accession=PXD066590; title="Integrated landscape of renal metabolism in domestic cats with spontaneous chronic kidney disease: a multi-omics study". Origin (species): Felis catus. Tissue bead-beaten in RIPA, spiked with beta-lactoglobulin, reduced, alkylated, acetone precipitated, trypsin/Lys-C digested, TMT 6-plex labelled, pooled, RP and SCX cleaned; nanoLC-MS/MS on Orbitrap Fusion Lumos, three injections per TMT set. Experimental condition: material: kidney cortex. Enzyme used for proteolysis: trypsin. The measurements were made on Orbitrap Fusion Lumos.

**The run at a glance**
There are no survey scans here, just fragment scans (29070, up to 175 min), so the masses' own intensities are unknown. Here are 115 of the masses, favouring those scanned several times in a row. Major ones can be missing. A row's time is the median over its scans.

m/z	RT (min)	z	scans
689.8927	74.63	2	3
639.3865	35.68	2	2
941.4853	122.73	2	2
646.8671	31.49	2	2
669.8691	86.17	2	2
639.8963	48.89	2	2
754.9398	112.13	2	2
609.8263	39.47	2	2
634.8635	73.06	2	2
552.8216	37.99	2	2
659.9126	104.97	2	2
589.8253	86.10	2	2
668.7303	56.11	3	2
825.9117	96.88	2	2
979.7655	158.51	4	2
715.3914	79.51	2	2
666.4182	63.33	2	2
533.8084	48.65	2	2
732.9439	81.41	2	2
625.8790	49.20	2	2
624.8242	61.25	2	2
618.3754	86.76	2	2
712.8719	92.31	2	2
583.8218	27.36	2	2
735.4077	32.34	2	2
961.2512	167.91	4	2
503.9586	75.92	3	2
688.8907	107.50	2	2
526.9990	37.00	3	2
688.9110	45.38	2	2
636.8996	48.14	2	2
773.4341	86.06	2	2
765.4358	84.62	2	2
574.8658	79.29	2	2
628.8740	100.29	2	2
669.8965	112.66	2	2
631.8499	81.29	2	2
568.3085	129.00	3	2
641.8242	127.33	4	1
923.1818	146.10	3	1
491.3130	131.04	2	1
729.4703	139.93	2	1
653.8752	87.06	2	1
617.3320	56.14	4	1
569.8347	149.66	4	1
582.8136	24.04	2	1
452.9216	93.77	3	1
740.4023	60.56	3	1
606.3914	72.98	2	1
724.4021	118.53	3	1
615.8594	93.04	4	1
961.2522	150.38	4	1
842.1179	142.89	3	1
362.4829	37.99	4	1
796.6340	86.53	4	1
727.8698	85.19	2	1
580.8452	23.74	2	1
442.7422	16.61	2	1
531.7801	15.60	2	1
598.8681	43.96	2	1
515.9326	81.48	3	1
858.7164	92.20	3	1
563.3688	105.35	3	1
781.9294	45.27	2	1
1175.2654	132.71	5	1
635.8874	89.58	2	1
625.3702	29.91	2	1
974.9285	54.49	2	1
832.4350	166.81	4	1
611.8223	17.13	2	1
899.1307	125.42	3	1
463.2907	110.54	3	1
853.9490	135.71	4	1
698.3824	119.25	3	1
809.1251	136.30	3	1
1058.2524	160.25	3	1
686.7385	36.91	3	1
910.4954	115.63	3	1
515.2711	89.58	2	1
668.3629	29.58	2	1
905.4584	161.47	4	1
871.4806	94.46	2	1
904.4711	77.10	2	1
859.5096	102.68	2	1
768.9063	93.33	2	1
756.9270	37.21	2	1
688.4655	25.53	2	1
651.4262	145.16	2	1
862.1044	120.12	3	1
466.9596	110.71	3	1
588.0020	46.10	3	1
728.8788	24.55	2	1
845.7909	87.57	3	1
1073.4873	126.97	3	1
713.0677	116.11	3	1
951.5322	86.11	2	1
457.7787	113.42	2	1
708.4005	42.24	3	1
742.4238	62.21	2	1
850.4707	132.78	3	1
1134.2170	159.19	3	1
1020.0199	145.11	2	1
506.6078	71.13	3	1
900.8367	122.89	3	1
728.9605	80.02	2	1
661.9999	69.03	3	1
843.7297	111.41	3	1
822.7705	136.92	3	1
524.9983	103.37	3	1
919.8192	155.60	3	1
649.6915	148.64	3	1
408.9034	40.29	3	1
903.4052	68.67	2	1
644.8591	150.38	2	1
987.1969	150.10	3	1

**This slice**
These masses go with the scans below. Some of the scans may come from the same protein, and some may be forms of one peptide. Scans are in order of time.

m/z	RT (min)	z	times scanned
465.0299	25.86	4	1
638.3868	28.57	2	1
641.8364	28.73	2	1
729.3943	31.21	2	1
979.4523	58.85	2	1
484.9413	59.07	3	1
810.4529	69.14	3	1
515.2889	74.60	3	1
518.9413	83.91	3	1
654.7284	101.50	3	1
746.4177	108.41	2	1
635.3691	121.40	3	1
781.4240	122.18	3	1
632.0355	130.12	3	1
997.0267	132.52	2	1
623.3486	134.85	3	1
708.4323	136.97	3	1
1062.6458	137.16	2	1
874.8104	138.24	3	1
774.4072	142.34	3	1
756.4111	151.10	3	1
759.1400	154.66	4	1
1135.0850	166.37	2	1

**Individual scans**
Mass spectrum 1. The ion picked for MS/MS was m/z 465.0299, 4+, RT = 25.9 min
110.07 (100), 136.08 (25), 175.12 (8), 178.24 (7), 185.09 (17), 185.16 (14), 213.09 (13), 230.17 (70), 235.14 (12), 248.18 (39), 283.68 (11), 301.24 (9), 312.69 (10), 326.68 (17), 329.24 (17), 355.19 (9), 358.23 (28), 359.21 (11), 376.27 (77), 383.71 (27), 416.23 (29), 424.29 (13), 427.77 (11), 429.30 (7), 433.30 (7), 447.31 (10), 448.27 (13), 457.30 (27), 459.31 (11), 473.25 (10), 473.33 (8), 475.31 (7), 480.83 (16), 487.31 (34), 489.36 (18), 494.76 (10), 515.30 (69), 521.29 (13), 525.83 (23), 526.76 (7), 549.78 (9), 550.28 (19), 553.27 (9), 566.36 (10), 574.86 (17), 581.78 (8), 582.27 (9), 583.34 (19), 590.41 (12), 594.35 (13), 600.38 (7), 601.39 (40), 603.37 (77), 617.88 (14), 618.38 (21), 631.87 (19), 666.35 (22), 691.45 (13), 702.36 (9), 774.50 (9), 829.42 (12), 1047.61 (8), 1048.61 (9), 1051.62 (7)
Annotated peaks: 110.07 imm H, 376.27 y1, 603.37 y7++, 230.17 cleaved tag, 515.30 b3, 487.31 a3, 416.23 b2, 383.71 b6++, 326.68 b4++, 574.86 y6++, 480.83 y4++, 448.27 y8+++, 424.29 y3++, 359.21 b1, 355.19 b5++
Potential peptides:
1. [+229.1629]-EGVHGGMINK[+229.1629]K[+229.1629] [0.99]
Protein: Profilin (PFN1, A0ABI7ZTY4)

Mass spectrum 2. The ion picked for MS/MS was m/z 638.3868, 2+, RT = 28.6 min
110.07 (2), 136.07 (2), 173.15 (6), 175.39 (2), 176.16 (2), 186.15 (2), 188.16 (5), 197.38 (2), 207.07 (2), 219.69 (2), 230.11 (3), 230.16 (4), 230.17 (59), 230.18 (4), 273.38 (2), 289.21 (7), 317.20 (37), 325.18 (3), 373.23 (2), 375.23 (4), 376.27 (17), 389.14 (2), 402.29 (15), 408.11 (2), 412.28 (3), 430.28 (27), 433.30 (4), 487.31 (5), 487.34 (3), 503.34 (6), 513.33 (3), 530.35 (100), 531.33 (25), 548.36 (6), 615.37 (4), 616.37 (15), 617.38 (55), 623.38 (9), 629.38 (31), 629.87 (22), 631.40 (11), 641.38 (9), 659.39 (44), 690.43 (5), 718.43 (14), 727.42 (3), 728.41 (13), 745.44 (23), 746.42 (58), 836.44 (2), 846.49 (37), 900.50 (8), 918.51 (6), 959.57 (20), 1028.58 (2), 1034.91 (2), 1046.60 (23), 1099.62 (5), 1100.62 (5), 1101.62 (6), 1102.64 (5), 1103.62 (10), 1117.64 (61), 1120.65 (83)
Annotated peaks: 530.35 y3, 230.17 cleaved tag, 746.42 b5, 617.38 y4, 659.39 b4, 317.20 b1, 846.49 y6, 629.38 precursor-H2O++, 430.28 b2, 531.33 b3, 745.44 y5, 629.87 precursor-NH3++, 959.57 y7, 376.27 y1, 402.29 a2, 718.43 a5, 728.41 b5-H2O, 631.40 a4, 641.38 b4-H2O, 900.50 b7, 289.21 a1, 503.34 a3, 433.30 y2, 513.33 b3-H2O, 412.28 b2-H2O, 230.11 TQ internal, 727.42 y5-H2O, 373.23 y5++
Potential peptides:
1. [+229.1629]-SLTQSPGK[+229.1629] [0.99]
Protein: Ig-like domain-containing protein (A0ABI7Y1J8)

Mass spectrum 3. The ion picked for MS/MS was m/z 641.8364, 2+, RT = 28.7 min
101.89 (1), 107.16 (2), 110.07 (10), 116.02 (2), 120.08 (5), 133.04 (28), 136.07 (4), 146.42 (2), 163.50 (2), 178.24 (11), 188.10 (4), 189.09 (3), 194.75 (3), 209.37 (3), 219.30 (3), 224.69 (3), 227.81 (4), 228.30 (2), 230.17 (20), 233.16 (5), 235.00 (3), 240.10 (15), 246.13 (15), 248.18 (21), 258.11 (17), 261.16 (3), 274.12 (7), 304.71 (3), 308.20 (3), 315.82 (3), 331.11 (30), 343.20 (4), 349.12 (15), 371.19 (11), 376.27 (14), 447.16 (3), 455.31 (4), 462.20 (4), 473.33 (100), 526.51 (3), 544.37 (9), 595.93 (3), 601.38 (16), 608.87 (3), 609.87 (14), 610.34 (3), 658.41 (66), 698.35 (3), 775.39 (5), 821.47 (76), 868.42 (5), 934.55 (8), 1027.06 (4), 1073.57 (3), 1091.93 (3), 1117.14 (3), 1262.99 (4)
Annotated peaks: none
Potential peptides: unknown

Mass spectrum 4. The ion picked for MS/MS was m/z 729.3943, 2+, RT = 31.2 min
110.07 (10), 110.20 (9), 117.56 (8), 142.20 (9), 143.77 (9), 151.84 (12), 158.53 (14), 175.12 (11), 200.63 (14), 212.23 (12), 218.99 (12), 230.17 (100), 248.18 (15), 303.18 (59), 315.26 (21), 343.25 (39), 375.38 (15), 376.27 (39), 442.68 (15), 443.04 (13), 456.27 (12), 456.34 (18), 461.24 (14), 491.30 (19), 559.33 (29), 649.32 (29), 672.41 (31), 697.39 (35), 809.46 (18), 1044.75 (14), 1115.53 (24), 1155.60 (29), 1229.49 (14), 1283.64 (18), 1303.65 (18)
Annotated peaks: none
Potential peptides: unidentified

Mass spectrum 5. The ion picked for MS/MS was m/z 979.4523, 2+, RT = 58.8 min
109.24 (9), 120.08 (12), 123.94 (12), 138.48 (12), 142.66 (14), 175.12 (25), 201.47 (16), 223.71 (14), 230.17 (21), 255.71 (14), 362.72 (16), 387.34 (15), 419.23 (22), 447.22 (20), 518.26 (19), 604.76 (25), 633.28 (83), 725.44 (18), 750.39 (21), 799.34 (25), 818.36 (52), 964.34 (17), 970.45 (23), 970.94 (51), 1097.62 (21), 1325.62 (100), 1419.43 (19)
Annotated peaks: 1325.62 y11, 633.28 b4, 818.36 b6, 970.94 precursor-NH3++, 175.12 y1, 970.45 precursor-H2O++, 419.23 a2, 230.17 cleaved tag, 750.39 y6, 447.22 b2, 518.26 b3, 120.08 imm F
Potential peptides:
1. [+229.1629]-GC[+57.0215]ADGQFNEQNFVSR [0.90]
Protein: 3-oxoacyl-[acyl-carrier-protein] synthase, mitochondrial (OXSM, A0ABI7X152)

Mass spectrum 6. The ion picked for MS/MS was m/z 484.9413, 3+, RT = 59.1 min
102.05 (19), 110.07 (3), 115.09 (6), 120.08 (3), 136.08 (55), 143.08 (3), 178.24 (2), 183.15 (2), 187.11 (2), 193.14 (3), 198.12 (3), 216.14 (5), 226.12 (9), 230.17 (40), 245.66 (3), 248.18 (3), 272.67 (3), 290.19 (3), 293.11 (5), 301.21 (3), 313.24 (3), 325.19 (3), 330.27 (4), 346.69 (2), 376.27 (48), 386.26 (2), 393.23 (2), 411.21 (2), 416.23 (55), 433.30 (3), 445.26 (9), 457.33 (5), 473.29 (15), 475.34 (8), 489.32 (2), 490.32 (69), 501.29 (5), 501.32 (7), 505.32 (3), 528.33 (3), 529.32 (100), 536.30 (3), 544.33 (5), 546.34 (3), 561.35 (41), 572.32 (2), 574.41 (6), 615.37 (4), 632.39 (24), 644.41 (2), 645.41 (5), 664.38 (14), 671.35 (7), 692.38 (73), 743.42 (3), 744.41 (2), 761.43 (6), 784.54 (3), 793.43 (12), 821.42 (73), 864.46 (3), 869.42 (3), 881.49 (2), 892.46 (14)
Annotated peaks: 529.32 b3, 692.38 b4, 821.42 b5, 490.32 y2, 136.08 imm Y, 416.23 b2, 376.27 y1, 561.35 y3, 230.17 cleaved tag, 632.39 y4, 102.05 imm E, 473.29 y2-NH3, 664.38 a4, 892.46 b6, 793.43 a5, 501.32 a3, 761.43 y5, 115.09 AA-CO internal, 544.33 y3-NH3, 293.11 YE internal, 615.37 y4-NH3, 743.42 y5-H2O, 143.08 AA internal, 272.67 y3-NH3++, 301.21 b1, 245.66 y2++, 864.46 a6, 744.41 y5-NH3
Potential peptides:
1. [+229.1629]-ADLYEAANK[+229.1629] [0.99]
Protein: Prostaglandin E synthase 2 (PTGES2, A0ABI7YMA4)

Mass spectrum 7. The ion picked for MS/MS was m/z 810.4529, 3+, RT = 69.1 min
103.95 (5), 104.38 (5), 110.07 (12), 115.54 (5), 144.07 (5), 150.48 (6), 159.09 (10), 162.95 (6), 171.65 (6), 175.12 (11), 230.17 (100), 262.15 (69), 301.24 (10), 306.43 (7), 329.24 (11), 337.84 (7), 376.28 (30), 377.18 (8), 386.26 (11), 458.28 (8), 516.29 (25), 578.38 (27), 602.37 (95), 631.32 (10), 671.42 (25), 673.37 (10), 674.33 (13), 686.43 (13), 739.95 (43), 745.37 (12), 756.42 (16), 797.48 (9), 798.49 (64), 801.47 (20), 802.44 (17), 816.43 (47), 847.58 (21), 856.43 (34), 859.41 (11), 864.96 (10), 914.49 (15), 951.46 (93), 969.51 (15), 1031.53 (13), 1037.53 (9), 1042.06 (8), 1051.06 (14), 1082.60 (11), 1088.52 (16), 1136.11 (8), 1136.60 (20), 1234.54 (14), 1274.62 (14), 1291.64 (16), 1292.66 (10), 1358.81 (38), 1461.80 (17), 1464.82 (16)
Annotated peaks: 230.17 cleaved tag, 602.37 y3, 951.46 b6, 798.49 y5, 816.43 b9++, 739.95 y8++, 376.28 y1, 578.38 y6++, 671.42 y7++, 1088.52 b7, 914.49 b11++, 1051.06 y13++, 110.07 imm H, 329.24 b1, 673.37 b4, 301.24 a1, 864.96 b10++, 159.09 imm W, 1042.06 y13-H2O++, 458.28 b2
Potential peptides:
1. [+229.1629]-VETNYDHWK[+229.1629]PVPEK[+229.1629] [0.99]
Protein: N-acylethanolamine-hydrolyzing acid amidase (NAAA, A0ABI7X3P4)

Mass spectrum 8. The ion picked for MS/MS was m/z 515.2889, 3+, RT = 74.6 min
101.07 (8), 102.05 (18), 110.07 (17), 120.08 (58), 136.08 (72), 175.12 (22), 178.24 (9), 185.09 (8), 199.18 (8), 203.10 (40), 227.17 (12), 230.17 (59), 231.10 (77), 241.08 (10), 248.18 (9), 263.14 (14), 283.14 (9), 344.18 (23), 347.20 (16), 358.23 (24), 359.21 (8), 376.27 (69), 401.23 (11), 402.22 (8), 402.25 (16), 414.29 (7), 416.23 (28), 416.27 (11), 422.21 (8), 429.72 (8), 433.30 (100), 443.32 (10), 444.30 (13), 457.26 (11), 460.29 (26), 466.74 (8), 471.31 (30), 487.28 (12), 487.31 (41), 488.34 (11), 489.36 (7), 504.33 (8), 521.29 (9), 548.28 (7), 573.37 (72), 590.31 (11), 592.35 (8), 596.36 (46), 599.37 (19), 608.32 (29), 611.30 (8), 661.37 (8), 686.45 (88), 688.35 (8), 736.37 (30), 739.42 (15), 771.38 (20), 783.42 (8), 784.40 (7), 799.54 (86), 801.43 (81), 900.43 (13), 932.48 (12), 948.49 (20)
Annotated peaks: 433.30 y2, 801.43 b5, 136.08 imm Y, 376.27 y1, 230.17 cleaved tag, 120.08 imm F, 596.36 y3, 471.31 b2, 358.23 b1, 948.49 b6, 599.37 b3, 416.27 y2-NH3, 443.32 a2, 101.07 imm Q, 783.42 b5-H2O, 784.40 b5-NH3
Potential peptides:
1. [+229.1629]-QLQSDFYGK[+229.1629] [0.99]
Protein: Early endosome antigen 1 (EEA1, A0ABI7XHW7)

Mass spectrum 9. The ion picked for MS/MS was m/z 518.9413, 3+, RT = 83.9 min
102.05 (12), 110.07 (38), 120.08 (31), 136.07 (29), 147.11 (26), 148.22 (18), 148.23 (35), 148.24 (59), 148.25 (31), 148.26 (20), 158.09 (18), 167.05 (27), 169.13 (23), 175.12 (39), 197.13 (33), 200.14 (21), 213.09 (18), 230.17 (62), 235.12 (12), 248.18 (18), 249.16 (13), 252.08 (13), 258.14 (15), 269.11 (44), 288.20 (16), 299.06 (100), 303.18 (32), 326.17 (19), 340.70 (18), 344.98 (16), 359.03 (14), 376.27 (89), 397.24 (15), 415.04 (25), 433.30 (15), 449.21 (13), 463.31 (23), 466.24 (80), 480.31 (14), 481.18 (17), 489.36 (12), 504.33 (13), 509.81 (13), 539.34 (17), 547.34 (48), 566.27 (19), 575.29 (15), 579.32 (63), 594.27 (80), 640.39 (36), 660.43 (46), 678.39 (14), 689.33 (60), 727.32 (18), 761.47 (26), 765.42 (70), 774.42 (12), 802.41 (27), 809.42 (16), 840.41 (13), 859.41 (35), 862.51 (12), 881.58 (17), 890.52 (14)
Annotated peaks: 466.24 y4, 594.27 b5, 765.42 y7, 579.32 y5, 269.11 b2, 175.12 y1, 110.07 imm H, 859.41 b8-H2O, 303.18 y3, 136.07 imm Y, 326.17 PDI internal, 566.27 a5, 158.09 y1-NH3, 481.18 b4, 397.24 IPVS internal, 678.39 y6, 449.21 y4-NH3
Potential peptides:
1. MHPDIPVSVIYGAR [0.99]
Protein: 1-acylglycerol-3-phosphate O-acyltransferase ABHD5 (ABHD5, A0ABI7WDM3)

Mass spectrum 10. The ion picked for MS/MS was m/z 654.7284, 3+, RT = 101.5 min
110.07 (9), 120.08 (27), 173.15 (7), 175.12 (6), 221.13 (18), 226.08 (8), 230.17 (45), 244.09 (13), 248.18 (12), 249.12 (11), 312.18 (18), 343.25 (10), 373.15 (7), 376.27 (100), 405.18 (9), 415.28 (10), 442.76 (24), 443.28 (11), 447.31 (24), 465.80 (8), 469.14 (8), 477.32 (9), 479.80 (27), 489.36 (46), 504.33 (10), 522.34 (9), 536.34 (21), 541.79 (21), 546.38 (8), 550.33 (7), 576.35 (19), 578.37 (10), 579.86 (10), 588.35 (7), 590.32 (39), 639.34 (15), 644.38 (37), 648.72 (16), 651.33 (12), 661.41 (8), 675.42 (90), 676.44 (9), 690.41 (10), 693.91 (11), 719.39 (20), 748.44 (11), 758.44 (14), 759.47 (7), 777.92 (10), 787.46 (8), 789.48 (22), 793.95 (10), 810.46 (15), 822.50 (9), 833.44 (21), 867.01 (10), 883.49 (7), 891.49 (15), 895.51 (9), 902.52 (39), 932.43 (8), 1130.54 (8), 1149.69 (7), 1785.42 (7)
Annotated peaks: 376.27 y1, 675.42 y4, 230.17 cleaved tag, 644.38 b7++, 479.80 b4++, 447.31 y2, 536.34 b5++, 576.35 y3, 648.72 precursor-H2O+++, 810.46 y10++, 758.44 b9++, 693.91 b8++, 579.86 b6++, 415.28 b3++, 793.95 b10++, 343.25 b1
Potential peptides:
1. [+229.1629]-LK[+229.1629]EELSEVEAK[+229.1629] [0.99]
Protein: Early endosome antigen 1 (EEA1, A0ABI7XHW7)

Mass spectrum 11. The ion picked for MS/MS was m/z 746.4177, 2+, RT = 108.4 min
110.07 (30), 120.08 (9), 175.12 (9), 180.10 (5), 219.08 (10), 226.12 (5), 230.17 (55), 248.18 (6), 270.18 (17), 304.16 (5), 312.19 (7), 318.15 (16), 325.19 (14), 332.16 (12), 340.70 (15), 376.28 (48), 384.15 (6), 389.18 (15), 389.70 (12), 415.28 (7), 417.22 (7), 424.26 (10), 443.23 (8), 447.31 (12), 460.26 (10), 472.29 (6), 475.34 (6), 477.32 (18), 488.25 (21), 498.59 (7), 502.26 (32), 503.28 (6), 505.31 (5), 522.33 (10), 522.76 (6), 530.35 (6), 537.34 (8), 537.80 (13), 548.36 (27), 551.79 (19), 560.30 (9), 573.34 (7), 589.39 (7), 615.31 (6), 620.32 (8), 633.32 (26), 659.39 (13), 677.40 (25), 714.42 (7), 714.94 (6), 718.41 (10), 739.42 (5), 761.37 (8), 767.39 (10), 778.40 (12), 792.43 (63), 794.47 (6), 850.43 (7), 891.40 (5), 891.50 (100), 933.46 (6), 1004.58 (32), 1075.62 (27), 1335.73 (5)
Annotated peaks: 891.50 y6, 230.17 cleaved tag, 376.28 y1, 1004.58 y7, 488.25 b2, 447.31 y2, 460.26 a2, 573.34 a3
Potential peptides:
1. [+229.1629]-EELSEVEAK[+229.1629] [0.90]
Protein: Early endosome antigen 1 (EEA1, A0ABI7XHW7)

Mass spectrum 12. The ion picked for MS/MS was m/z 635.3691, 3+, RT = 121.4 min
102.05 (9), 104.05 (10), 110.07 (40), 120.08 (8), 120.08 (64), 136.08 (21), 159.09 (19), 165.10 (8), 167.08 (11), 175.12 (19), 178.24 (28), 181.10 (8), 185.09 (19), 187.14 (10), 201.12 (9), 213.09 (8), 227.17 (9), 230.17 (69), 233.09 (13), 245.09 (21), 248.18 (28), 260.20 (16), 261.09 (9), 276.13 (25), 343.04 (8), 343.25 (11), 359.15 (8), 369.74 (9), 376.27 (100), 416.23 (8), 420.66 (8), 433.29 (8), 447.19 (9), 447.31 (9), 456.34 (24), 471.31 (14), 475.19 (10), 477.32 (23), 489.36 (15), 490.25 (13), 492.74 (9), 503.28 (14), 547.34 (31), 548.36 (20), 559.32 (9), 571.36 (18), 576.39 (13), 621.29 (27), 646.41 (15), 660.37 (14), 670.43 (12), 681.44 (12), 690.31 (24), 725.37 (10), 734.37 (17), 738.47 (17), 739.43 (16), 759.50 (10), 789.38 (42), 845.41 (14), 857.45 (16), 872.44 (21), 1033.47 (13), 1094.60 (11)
Annotated peaks: 376.27 y1, 230.17 cleaved tag, 456.34 b2, 477.32 y2, 548.36 y3, 738.47 b5, 681.44 b4, 343.25 b1, 1094.60 b9-H2O, 104.05 imm M
Potential peptides:
1. [+229.1629]-LIPQGADSTMLATK[+229.1629] [0.99]
Protein: Nucleoporin Nup159/Nup146 N-terminal domain-containing protein (NUP214, A0ABI8AQ37)

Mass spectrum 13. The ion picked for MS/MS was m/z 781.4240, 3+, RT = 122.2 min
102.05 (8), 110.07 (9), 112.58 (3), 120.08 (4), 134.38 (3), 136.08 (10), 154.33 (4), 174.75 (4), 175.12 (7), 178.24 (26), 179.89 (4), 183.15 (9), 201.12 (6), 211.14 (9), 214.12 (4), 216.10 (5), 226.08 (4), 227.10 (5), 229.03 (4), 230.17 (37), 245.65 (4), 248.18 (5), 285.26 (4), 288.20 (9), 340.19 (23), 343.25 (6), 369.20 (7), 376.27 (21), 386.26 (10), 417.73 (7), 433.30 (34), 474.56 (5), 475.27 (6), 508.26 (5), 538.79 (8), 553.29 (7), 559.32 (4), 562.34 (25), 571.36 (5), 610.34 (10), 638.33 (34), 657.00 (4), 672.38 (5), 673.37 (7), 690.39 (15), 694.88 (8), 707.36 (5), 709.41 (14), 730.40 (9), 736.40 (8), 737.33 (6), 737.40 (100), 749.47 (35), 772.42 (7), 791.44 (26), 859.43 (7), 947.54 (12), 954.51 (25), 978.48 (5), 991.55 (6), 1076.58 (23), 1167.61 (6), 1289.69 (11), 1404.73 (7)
Annotated peaks: 737.40 b5, 230.17 cleaved tag, 433.30 y2, 638.33 b4, 791.44 y5, 954.51 y6, 562.34 y3, 340.19 PIE internal, 1076.58 b8, 376.27 y1, 690.39 y4, 709.41 a5, 947.54 b7, 1289.69 b10, 136.08 imm Y, 610.34 a4, 211.14 PI internal, 183.15 PI-CO internal, 102.05 imm E, 673.37 y4-NH3, 553.29 PIEVN internal, 1167.61 y8, 475.27 b3, 214.12 VN internal
Potential peptides:
1. [+229.1629]-SGTYVPIEVNVYTQEGK[+229.1629] [0.99]
Protein: gamma-glutamylcyclotransferase (GGCT, A0ABI7Y8X8)

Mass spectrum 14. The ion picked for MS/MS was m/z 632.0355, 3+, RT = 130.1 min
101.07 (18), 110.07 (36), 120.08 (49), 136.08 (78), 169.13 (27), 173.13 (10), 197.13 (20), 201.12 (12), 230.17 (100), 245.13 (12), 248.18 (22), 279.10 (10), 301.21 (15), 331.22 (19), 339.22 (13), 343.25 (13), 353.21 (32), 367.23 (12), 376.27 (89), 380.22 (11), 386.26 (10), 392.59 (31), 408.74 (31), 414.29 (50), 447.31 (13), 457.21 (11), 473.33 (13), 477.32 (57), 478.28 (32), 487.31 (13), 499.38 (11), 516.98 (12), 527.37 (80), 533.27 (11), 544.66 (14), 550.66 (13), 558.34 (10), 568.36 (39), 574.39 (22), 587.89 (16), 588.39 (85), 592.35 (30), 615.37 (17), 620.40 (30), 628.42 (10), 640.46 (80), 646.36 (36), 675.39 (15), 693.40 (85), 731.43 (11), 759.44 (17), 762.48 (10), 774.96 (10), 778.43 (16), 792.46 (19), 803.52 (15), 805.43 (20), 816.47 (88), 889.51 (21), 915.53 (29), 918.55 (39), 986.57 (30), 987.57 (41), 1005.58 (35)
Annotated peaks: 230.17 cleaved tag, 376.27 y1, 693.40 y4, 640.46 b4, 527.37 b3, 136.08 imm Y, 477.32 y2, 414.29 b2, 987.57 b7-H2O, 918.55 b6, 1005.58 b7, 592.35 y3, 169.13 PV-CO internal, 889.51 y6, 197.13 PV internal, 792.46 y5, 675.39 y4-H2O, 803.52 b5, 343.25 b1, 201.12 VT internal, 499.38 a3, 279.10 YD internal, 173.13 VT-CO internal
Potential peptides:
1. [+229.1629]-IAIIYDSPVTDTK[+229.1629] [0.99]
Protein: Acyl-CoA synthetase short-chain family member 3, mitochondrial (ACSS3, A0ABI7XHX6)

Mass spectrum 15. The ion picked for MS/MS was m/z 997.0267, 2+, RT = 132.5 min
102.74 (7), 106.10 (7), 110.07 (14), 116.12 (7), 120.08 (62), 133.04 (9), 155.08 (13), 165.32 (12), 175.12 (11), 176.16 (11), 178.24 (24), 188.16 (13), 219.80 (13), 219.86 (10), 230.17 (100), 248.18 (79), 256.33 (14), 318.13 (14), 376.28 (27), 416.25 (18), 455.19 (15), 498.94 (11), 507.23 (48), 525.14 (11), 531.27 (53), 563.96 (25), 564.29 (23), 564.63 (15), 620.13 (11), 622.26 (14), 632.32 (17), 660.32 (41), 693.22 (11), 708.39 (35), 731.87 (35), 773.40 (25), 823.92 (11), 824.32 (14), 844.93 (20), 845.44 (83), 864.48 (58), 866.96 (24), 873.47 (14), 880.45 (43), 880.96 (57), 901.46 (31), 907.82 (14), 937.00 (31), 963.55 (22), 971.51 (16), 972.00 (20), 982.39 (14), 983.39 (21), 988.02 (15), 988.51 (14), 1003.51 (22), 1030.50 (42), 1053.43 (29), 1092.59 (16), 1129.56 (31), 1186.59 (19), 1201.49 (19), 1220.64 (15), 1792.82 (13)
Annotated peaks: 230.17 cleaved tag, 864.48 y6, 531.27 b2, 1030.50 b6, 660.32 b3, 708.39 y4, 901.46 b5, 1129.56 b7, 376.28 y1, 773.40 b4, 963.55 y7, 1186.59 b8, 416.25 b1, 632.32 a3, 1092.59 y8, 1220.64 y9, 988.02 precursor-H2O++, 988.51 precursor-NH3++, 873.47 a5
Potential peptides:
1. [+229.1629]-WDELQEVGVSNMK[+229.1629] [0.99]
Protein: Podocalyxin (PODXL, A0ABI7WQR9)

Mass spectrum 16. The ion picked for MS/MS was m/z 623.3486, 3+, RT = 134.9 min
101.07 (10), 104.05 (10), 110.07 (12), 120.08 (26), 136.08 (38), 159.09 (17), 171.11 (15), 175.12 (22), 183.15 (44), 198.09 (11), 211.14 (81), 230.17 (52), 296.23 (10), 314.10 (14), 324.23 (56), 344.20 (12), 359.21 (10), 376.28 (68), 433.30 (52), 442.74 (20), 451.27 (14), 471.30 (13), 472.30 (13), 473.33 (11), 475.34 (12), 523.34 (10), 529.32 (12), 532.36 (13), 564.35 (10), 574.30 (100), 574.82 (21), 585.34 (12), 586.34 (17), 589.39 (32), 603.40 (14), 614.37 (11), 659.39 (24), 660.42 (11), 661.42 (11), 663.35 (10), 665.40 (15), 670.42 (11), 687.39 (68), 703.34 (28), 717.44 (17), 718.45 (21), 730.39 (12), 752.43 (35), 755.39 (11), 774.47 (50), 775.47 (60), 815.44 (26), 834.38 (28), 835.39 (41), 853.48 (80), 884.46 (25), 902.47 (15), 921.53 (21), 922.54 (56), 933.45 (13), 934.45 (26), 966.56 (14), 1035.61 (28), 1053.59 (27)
Annotated peaks: 574.30 b4, 853.48 y7, 687.39 b5, 230.17 cleaved tag, 136.08 imm Y, 752.43 y6, 1053.59 y9, 815.44 b6, 884.46 b7-H2O, 659.39 a5, 175.12 y1, 902.47 b7, 665.40 y5, 451.27 y3, 966.56 y8, 359.21 b1, 101.07 imm Q, 564.35 y4
Potential peptides:
1. [+229.1629]-EASGLQSLTSTLYLR [0.99]
Protein: Ig-like domain-containing protein (BCAM, A0ABI7Y6U1)

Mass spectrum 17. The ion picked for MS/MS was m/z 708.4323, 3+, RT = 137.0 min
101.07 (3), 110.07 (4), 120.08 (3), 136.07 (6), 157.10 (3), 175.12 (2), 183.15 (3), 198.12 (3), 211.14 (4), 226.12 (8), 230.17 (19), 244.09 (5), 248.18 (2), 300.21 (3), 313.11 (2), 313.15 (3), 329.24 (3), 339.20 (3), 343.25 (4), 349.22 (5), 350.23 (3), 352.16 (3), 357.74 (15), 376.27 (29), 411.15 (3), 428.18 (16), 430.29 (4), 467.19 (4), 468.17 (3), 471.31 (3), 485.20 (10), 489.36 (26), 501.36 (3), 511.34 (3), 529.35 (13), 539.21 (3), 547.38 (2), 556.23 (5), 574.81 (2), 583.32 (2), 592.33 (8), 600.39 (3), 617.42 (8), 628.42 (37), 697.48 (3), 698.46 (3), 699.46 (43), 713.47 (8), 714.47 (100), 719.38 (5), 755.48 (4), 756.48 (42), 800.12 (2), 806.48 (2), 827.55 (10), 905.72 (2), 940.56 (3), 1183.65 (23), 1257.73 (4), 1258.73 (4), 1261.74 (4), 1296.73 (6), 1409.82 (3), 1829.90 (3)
Annotated peaks: 714.47 y4, 699.46 b5, 756.48 b6, 628.42 b4, 376.27 y1, 489.36 y2, 1183.65 b10, 230.17 cleaved tag, 428.18 PSQD internal, 357.74 y4++, 529.35 b3, 827.55 y5, 226.12 PQ internal, 617.42 y3, 1296.73 b11, 349.22 y4-NH3++, 244.09 QD internal, 430.29 b2, 211.14 IP internal, 940.56 b8, 600.39 y3-NH3, 183.15 IP-CO internal, 501.36 a3, 1409.82 b12, 313.15 PSQ internal, 339.20 IPQ internal, 198.12 PQ-CO internal, 511.34 b3-H2O, 329.24 b1, 101.07 imm Q
Potential peptides:
1. [+229.1629]-VTVVAGPSQDIIPQLK[+229.1629] [0.99]
Protein: Catechol O-methyltransferase (COMT, A0ABI7ZH93)

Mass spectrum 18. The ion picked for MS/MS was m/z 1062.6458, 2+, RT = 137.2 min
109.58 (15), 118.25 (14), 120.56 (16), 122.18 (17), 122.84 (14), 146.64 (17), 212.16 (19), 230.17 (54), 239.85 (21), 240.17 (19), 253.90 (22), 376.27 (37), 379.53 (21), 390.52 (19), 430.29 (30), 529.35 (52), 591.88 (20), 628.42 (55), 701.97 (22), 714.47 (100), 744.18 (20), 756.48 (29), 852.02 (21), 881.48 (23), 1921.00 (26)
Annotated peaks: 714.47 y4, 628.42 b4, 230.17 cleaved tag, 529.35 b3, 376.27 y1, 430.29 b2, 756.48 b6
Potential peptides:
1. [+229.1629]-VTVVAGPSQDIIPQLK[+229.1629] picked at isotope +1 [0.90]
Protein: Catechol O-methyltransferase (COMT, A0ABI7ZH93)

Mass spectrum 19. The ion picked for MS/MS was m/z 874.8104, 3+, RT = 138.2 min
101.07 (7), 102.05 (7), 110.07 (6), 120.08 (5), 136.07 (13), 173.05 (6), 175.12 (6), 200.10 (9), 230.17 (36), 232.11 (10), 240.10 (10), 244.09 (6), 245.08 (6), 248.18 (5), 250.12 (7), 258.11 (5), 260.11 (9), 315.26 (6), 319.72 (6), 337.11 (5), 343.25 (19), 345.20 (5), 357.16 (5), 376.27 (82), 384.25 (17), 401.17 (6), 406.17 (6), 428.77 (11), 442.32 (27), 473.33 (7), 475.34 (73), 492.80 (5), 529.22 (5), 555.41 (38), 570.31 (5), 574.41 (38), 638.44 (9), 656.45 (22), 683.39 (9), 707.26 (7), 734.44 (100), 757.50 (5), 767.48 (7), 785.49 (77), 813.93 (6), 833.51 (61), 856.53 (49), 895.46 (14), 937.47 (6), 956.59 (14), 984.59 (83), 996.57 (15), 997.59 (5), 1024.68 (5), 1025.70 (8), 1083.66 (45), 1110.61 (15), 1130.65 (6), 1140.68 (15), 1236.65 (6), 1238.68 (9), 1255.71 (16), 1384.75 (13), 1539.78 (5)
Annotated peaks: 734.44 y4, 984.59 b7, 376.27 y1, 785.49 b5, 475.34 y2, 833.51 y5, 856.53 b6, 1083.66 b8, 574.41 y3, 555.41 b3, 230.17 cleaved tag, 442.32 b2, 656.45 b4, 343.25 b1, 1255.71 b10, 996.57 y6, 1110.61 y7, 1140.68 b9, 956.59 a7, 136.07 imm Y, 1384.75 b11, 240.10 EQ-H2O internal, 232.11 VC[+57.0215]-CO internal, 200.10 AQ internal, 260.11 VC[+57.0215] internal, 1238.68 y8, 638.44 b4-H2O, 101.07 imm Q, 102.05 imm E, 767.48 b5-H2O, 173.05 GD internal, 245.08 DE internal, 401.17 VGDE internal, 315.26 a1, 406.17 QNY internal, 757.50 a5, 258.11 EQ internal, 1539.78 y11
Potential peptides:
1. [+229.1629]-LVLTEAQVGDEQNYVC[+57.0215]VVK[+229.1629] [0.99]
Protein: Ig-like domain-containing protein (BCAM, A0ABI7Y6U1)

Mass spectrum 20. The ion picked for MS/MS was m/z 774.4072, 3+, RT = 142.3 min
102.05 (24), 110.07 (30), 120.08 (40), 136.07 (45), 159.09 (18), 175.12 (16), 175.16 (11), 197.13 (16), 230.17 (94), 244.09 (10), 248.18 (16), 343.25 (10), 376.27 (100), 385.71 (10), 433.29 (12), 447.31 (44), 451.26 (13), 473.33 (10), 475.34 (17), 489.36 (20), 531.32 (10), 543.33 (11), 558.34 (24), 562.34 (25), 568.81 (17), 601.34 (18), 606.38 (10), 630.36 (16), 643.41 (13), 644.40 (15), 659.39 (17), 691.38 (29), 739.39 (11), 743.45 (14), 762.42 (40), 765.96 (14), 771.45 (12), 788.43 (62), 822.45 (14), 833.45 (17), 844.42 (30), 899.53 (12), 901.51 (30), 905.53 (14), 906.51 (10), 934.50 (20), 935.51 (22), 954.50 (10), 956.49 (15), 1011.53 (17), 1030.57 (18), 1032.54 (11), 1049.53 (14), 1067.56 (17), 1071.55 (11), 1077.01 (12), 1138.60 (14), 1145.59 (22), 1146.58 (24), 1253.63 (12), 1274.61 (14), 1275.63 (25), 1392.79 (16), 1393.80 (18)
Annotated peaks: 376.27 y1, 230.17 cleaved tag, 788.43 b5, 447.31 y2, 762.42 y5, 901.51 b6, 691.38 y4, 562.34 y3, 102.05 imm E, 1146.58 b8 M+1, 558.34 b3, 935.51 y7 M+1, 1145.59 b8, 934.50 y7, 1030.57 b7, 833.45 y6, 659.39 b4
Potential peptides:
1. [+229.1629]-TQVTELEDELTAAEDAK[+229.1629] [0.99]
Protein: Myosin heavy chain 14 (MYH14, A0ABI8A7B1)

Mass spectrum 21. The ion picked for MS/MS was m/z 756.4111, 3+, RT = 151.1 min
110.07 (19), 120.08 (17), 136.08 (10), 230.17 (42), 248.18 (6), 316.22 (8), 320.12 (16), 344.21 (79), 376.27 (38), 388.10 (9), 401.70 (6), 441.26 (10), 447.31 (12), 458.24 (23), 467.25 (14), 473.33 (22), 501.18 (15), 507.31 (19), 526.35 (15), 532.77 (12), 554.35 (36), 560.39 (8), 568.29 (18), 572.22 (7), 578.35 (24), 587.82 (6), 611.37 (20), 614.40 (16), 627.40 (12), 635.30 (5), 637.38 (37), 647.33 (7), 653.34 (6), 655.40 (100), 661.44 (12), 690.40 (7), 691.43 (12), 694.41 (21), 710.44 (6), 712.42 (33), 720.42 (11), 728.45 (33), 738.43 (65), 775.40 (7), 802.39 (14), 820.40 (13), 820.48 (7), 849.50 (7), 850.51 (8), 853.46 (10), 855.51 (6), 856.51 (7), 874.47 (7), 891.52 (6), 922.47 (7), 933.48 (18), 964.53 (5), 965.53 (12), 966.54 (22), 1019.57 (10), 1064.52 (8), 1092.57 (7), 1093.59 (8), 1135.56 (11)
Annotated peaks: 230.17 cleaved tag, 376.27 y1, 578.35 y3, 507.31 y2, 933.48 b7, 802.39 b6-H2O, 820.40 b6, 691.43 y4, 1135.56 b9, 1019.57 y8, 1064.52 b8, 820.48 y5, 891.52 y6
Potential peptides:
1. [+229.1629]-SMSSPTIMAIGAAELAMK[+229.1629] [0.99]
Protein: 3-oxoacyl-[acyl-carrier-protein] synthase, mitochondrial (OXSM, A0ABI7X152)

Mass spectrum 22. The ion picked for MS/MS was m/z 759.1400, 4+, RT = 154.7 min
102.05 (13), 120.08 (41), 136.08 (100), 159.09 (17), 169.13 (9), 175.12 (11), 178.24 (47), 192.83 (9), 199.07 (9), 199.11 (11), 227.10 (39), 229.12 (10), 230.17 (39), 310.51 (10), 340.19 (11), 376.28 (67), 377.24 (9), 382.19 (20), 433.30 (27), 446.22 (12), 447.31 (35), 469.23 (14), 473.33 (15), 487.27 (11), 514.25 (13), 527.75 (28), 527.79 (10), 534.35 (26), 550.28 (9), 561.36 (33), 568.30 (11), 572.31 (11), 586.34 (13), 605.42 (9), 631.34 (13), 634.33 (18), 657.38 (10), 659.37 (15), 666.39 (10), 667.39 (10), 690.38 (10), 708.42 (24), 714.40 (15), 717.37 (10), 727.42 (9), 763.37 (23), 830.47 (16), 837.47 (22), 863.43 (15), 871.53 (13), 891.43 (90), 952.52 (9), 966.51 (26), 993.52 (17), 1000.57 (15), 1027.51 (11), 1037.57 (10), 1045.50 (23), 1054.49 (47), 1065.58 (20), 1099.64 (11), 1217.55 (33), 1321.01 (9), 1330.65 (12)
Annotated peaks: 136.08 imm Y, 891.43 b5, 376.28 y1, 1054.49 b6, 120.08 imm F, 227.10 PE internal, 230.17 cleaved tag, 447.31 y2, 561.36 y3, 1217.55 b7, 966.51 y6, 708.42 y4, 763.37 b4, 837.47 y5, 1065.58 y7, 634.33 b3, 863.43 a5, 469.23 PELE internal, 102.05 imm E, 568.30 PELEV internal, 340.19 PEL internal, 199.11 PE-CO internal, 229.12 EV internal
Potential peptides:
1. [+229.1629]-MLC[+57.0215]EQYYLVAPELEVEEFNAK[+229.1629] [0.99]
Protein: Protein-serine/threonine kinase (PDK3, A0ABI7YB08)
Probable co-eluting peptide: [+229.1629]-ADAVQDSEMVELVELEIR/3 at m/z 759.06, with 175.12 y1, 487.27 b3, 586.34 b4, 659.37 y5, 714.40 b5, 871.53 y7, 1000.57 y8, 1045.50 b8, 1099.64 y9

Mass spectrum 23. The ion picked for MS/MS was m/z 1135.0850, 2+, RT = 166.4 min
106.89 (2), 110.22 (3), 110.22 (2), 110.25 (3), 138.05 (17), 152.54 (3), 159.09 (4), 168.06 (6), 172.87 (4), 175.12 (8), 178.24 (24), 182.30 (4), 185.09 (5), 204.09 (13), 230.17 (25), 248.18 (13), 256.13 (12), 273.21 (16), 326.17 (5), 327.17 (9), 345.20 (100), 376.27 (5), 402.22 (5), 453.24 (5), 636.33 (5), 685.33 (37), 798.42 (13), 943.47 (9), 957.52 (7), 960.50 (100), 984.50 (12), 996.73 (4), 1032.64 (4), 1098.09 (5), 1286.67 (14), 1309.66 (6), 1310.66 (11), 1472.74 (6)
Annotated peaks: 345.20 b1, 960.50 y8, 685.33 b5, 230.17 cleaved tag, 798.42 b6, 984.50 b7, 943.47 y8-NH3, 175.12 y1, 1309.66 b10, 636.33 y5, 453.24 PLNGA internal, 402.22 b2, 326.17 PLD internal, 159.09 imm W
Potential peptides:
1. [+229.1629]-N[+0.9840]GPADIWPLDPLNGAWFR [0.90]
Protein: N-acylethanolamine-hydrolyzing acid amidase (NAAA, A0ABI7X3P4)

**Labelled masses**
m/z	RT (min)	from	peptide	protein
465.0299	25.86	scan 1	[+229.1629]-EGVHGGMINK[+229.1629]K[+229.1629]	PFN1
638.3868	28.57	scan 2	[+229.1629]-SLTQSPGK[+229.1629]	Ig-like domain-containing protein (A0ABI7Y1J8)
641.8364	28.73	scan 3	unlabelled	-
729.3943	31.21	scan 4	unlabelled	-
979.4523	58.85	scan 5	[+229.1629]-GC[+57.0215]ADGQFNEQNFVSR	OXSM
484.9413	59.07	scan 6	[+229.1629]-ADLYEAANK[+229.1629]	PTGES2
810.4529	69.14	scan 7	[+229.1629]-VETNYDHWK[+229.1629]PVPEK[+229.1629]	NAAA
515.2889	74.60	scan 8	[+229.1629]-QLQSDFYGK[+229.1629]	EEA1
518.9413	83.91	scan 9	MHPDIPVSVIYGAR	ABHD5
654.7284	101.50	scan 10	[+229.1629]-LK[+229.1629]EELSEVEAK[+229.1629]	EEA1
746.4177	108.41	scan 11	[+229.1629]-EELSEVEAK[+229.1629]	EEA1
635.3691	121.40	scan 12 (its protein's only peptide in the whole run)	[+229.1629]-LIPQGADSTMLATK[+229.1629]	NUP214 (rests on one peptide)
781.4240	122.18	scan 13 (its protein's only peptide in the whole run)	[+229.1629]-SGTYVPIEVNVYTQEGK[+229.1629]	GGCT (rests on one peptide)
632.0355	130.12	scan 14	[+229.1629]-IAIIYDSPVTDTK[+229.1629]	ACSS3
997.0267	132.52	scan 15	[+229.1629]-WDELQEVGVSNMK[+229.1629]	PODXL
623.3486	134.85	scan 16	[+229.1629]-EASGLQSLTSTLYLR	BCAM
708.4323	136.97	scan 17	[+229.1629]-VTVVAGPSQDIIPQLK[+229.1629]	COMT
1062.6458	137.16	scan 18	[+229.1629]-VTVVAGPSQDIIPQLK[+229.1629] picked at isotope +1	COMT
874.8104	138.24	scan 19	[+229.1629]-LVLTEAQVGDEQNYVC[+57.0215]VVK[+229.1629]	BCAM
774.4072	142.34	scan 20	[+229.1629]-TQVTELEDELTAAEDAK[+229.1629]	MYH14
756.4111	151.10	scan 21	[+229.1629]-SMSSPTIMAIGAAELAMK[+229.1629]	OXSM
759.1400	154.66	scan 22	[+229.1629]-MLC[+57.0215]EQYYLVAPELEVEEFNAK[+229.1629]	PDK3
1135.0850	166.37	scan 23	[+229.1629]-N[+0.9840]GPADIWPLDPLNGAWFR	NAAA

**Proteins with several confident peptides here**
- Scans 5 and 21: 2 peptides of 3-oxoacyl-[acyl-carrier-protein] synthase, mitochondrial (OXSM, A0ABI7X152). These scans cover residues 96-110 and 115-132 of its 460 residues.
- Scans 7 and 23: 2 peptides of N-acylethanolamine-hydrolyzing acid amidase (NAAA, A0ABI7X3P4). These scans cover residues 265-296 of its 357 residues.
- Scans 8, 10 and 11: 3 peptides of Early endosome antigen 1 (EEA1, A0ABI7XHW7). These scans cover residues 376-386 and 1037-1045 of its 1418 residues.
- Scans 16 and 19: 2 peptides of Ig-like domain-containing protein (BCAM, A0ABI7Y6U1). These scans cover residues 103-121 and 204-218 of its 621 residues.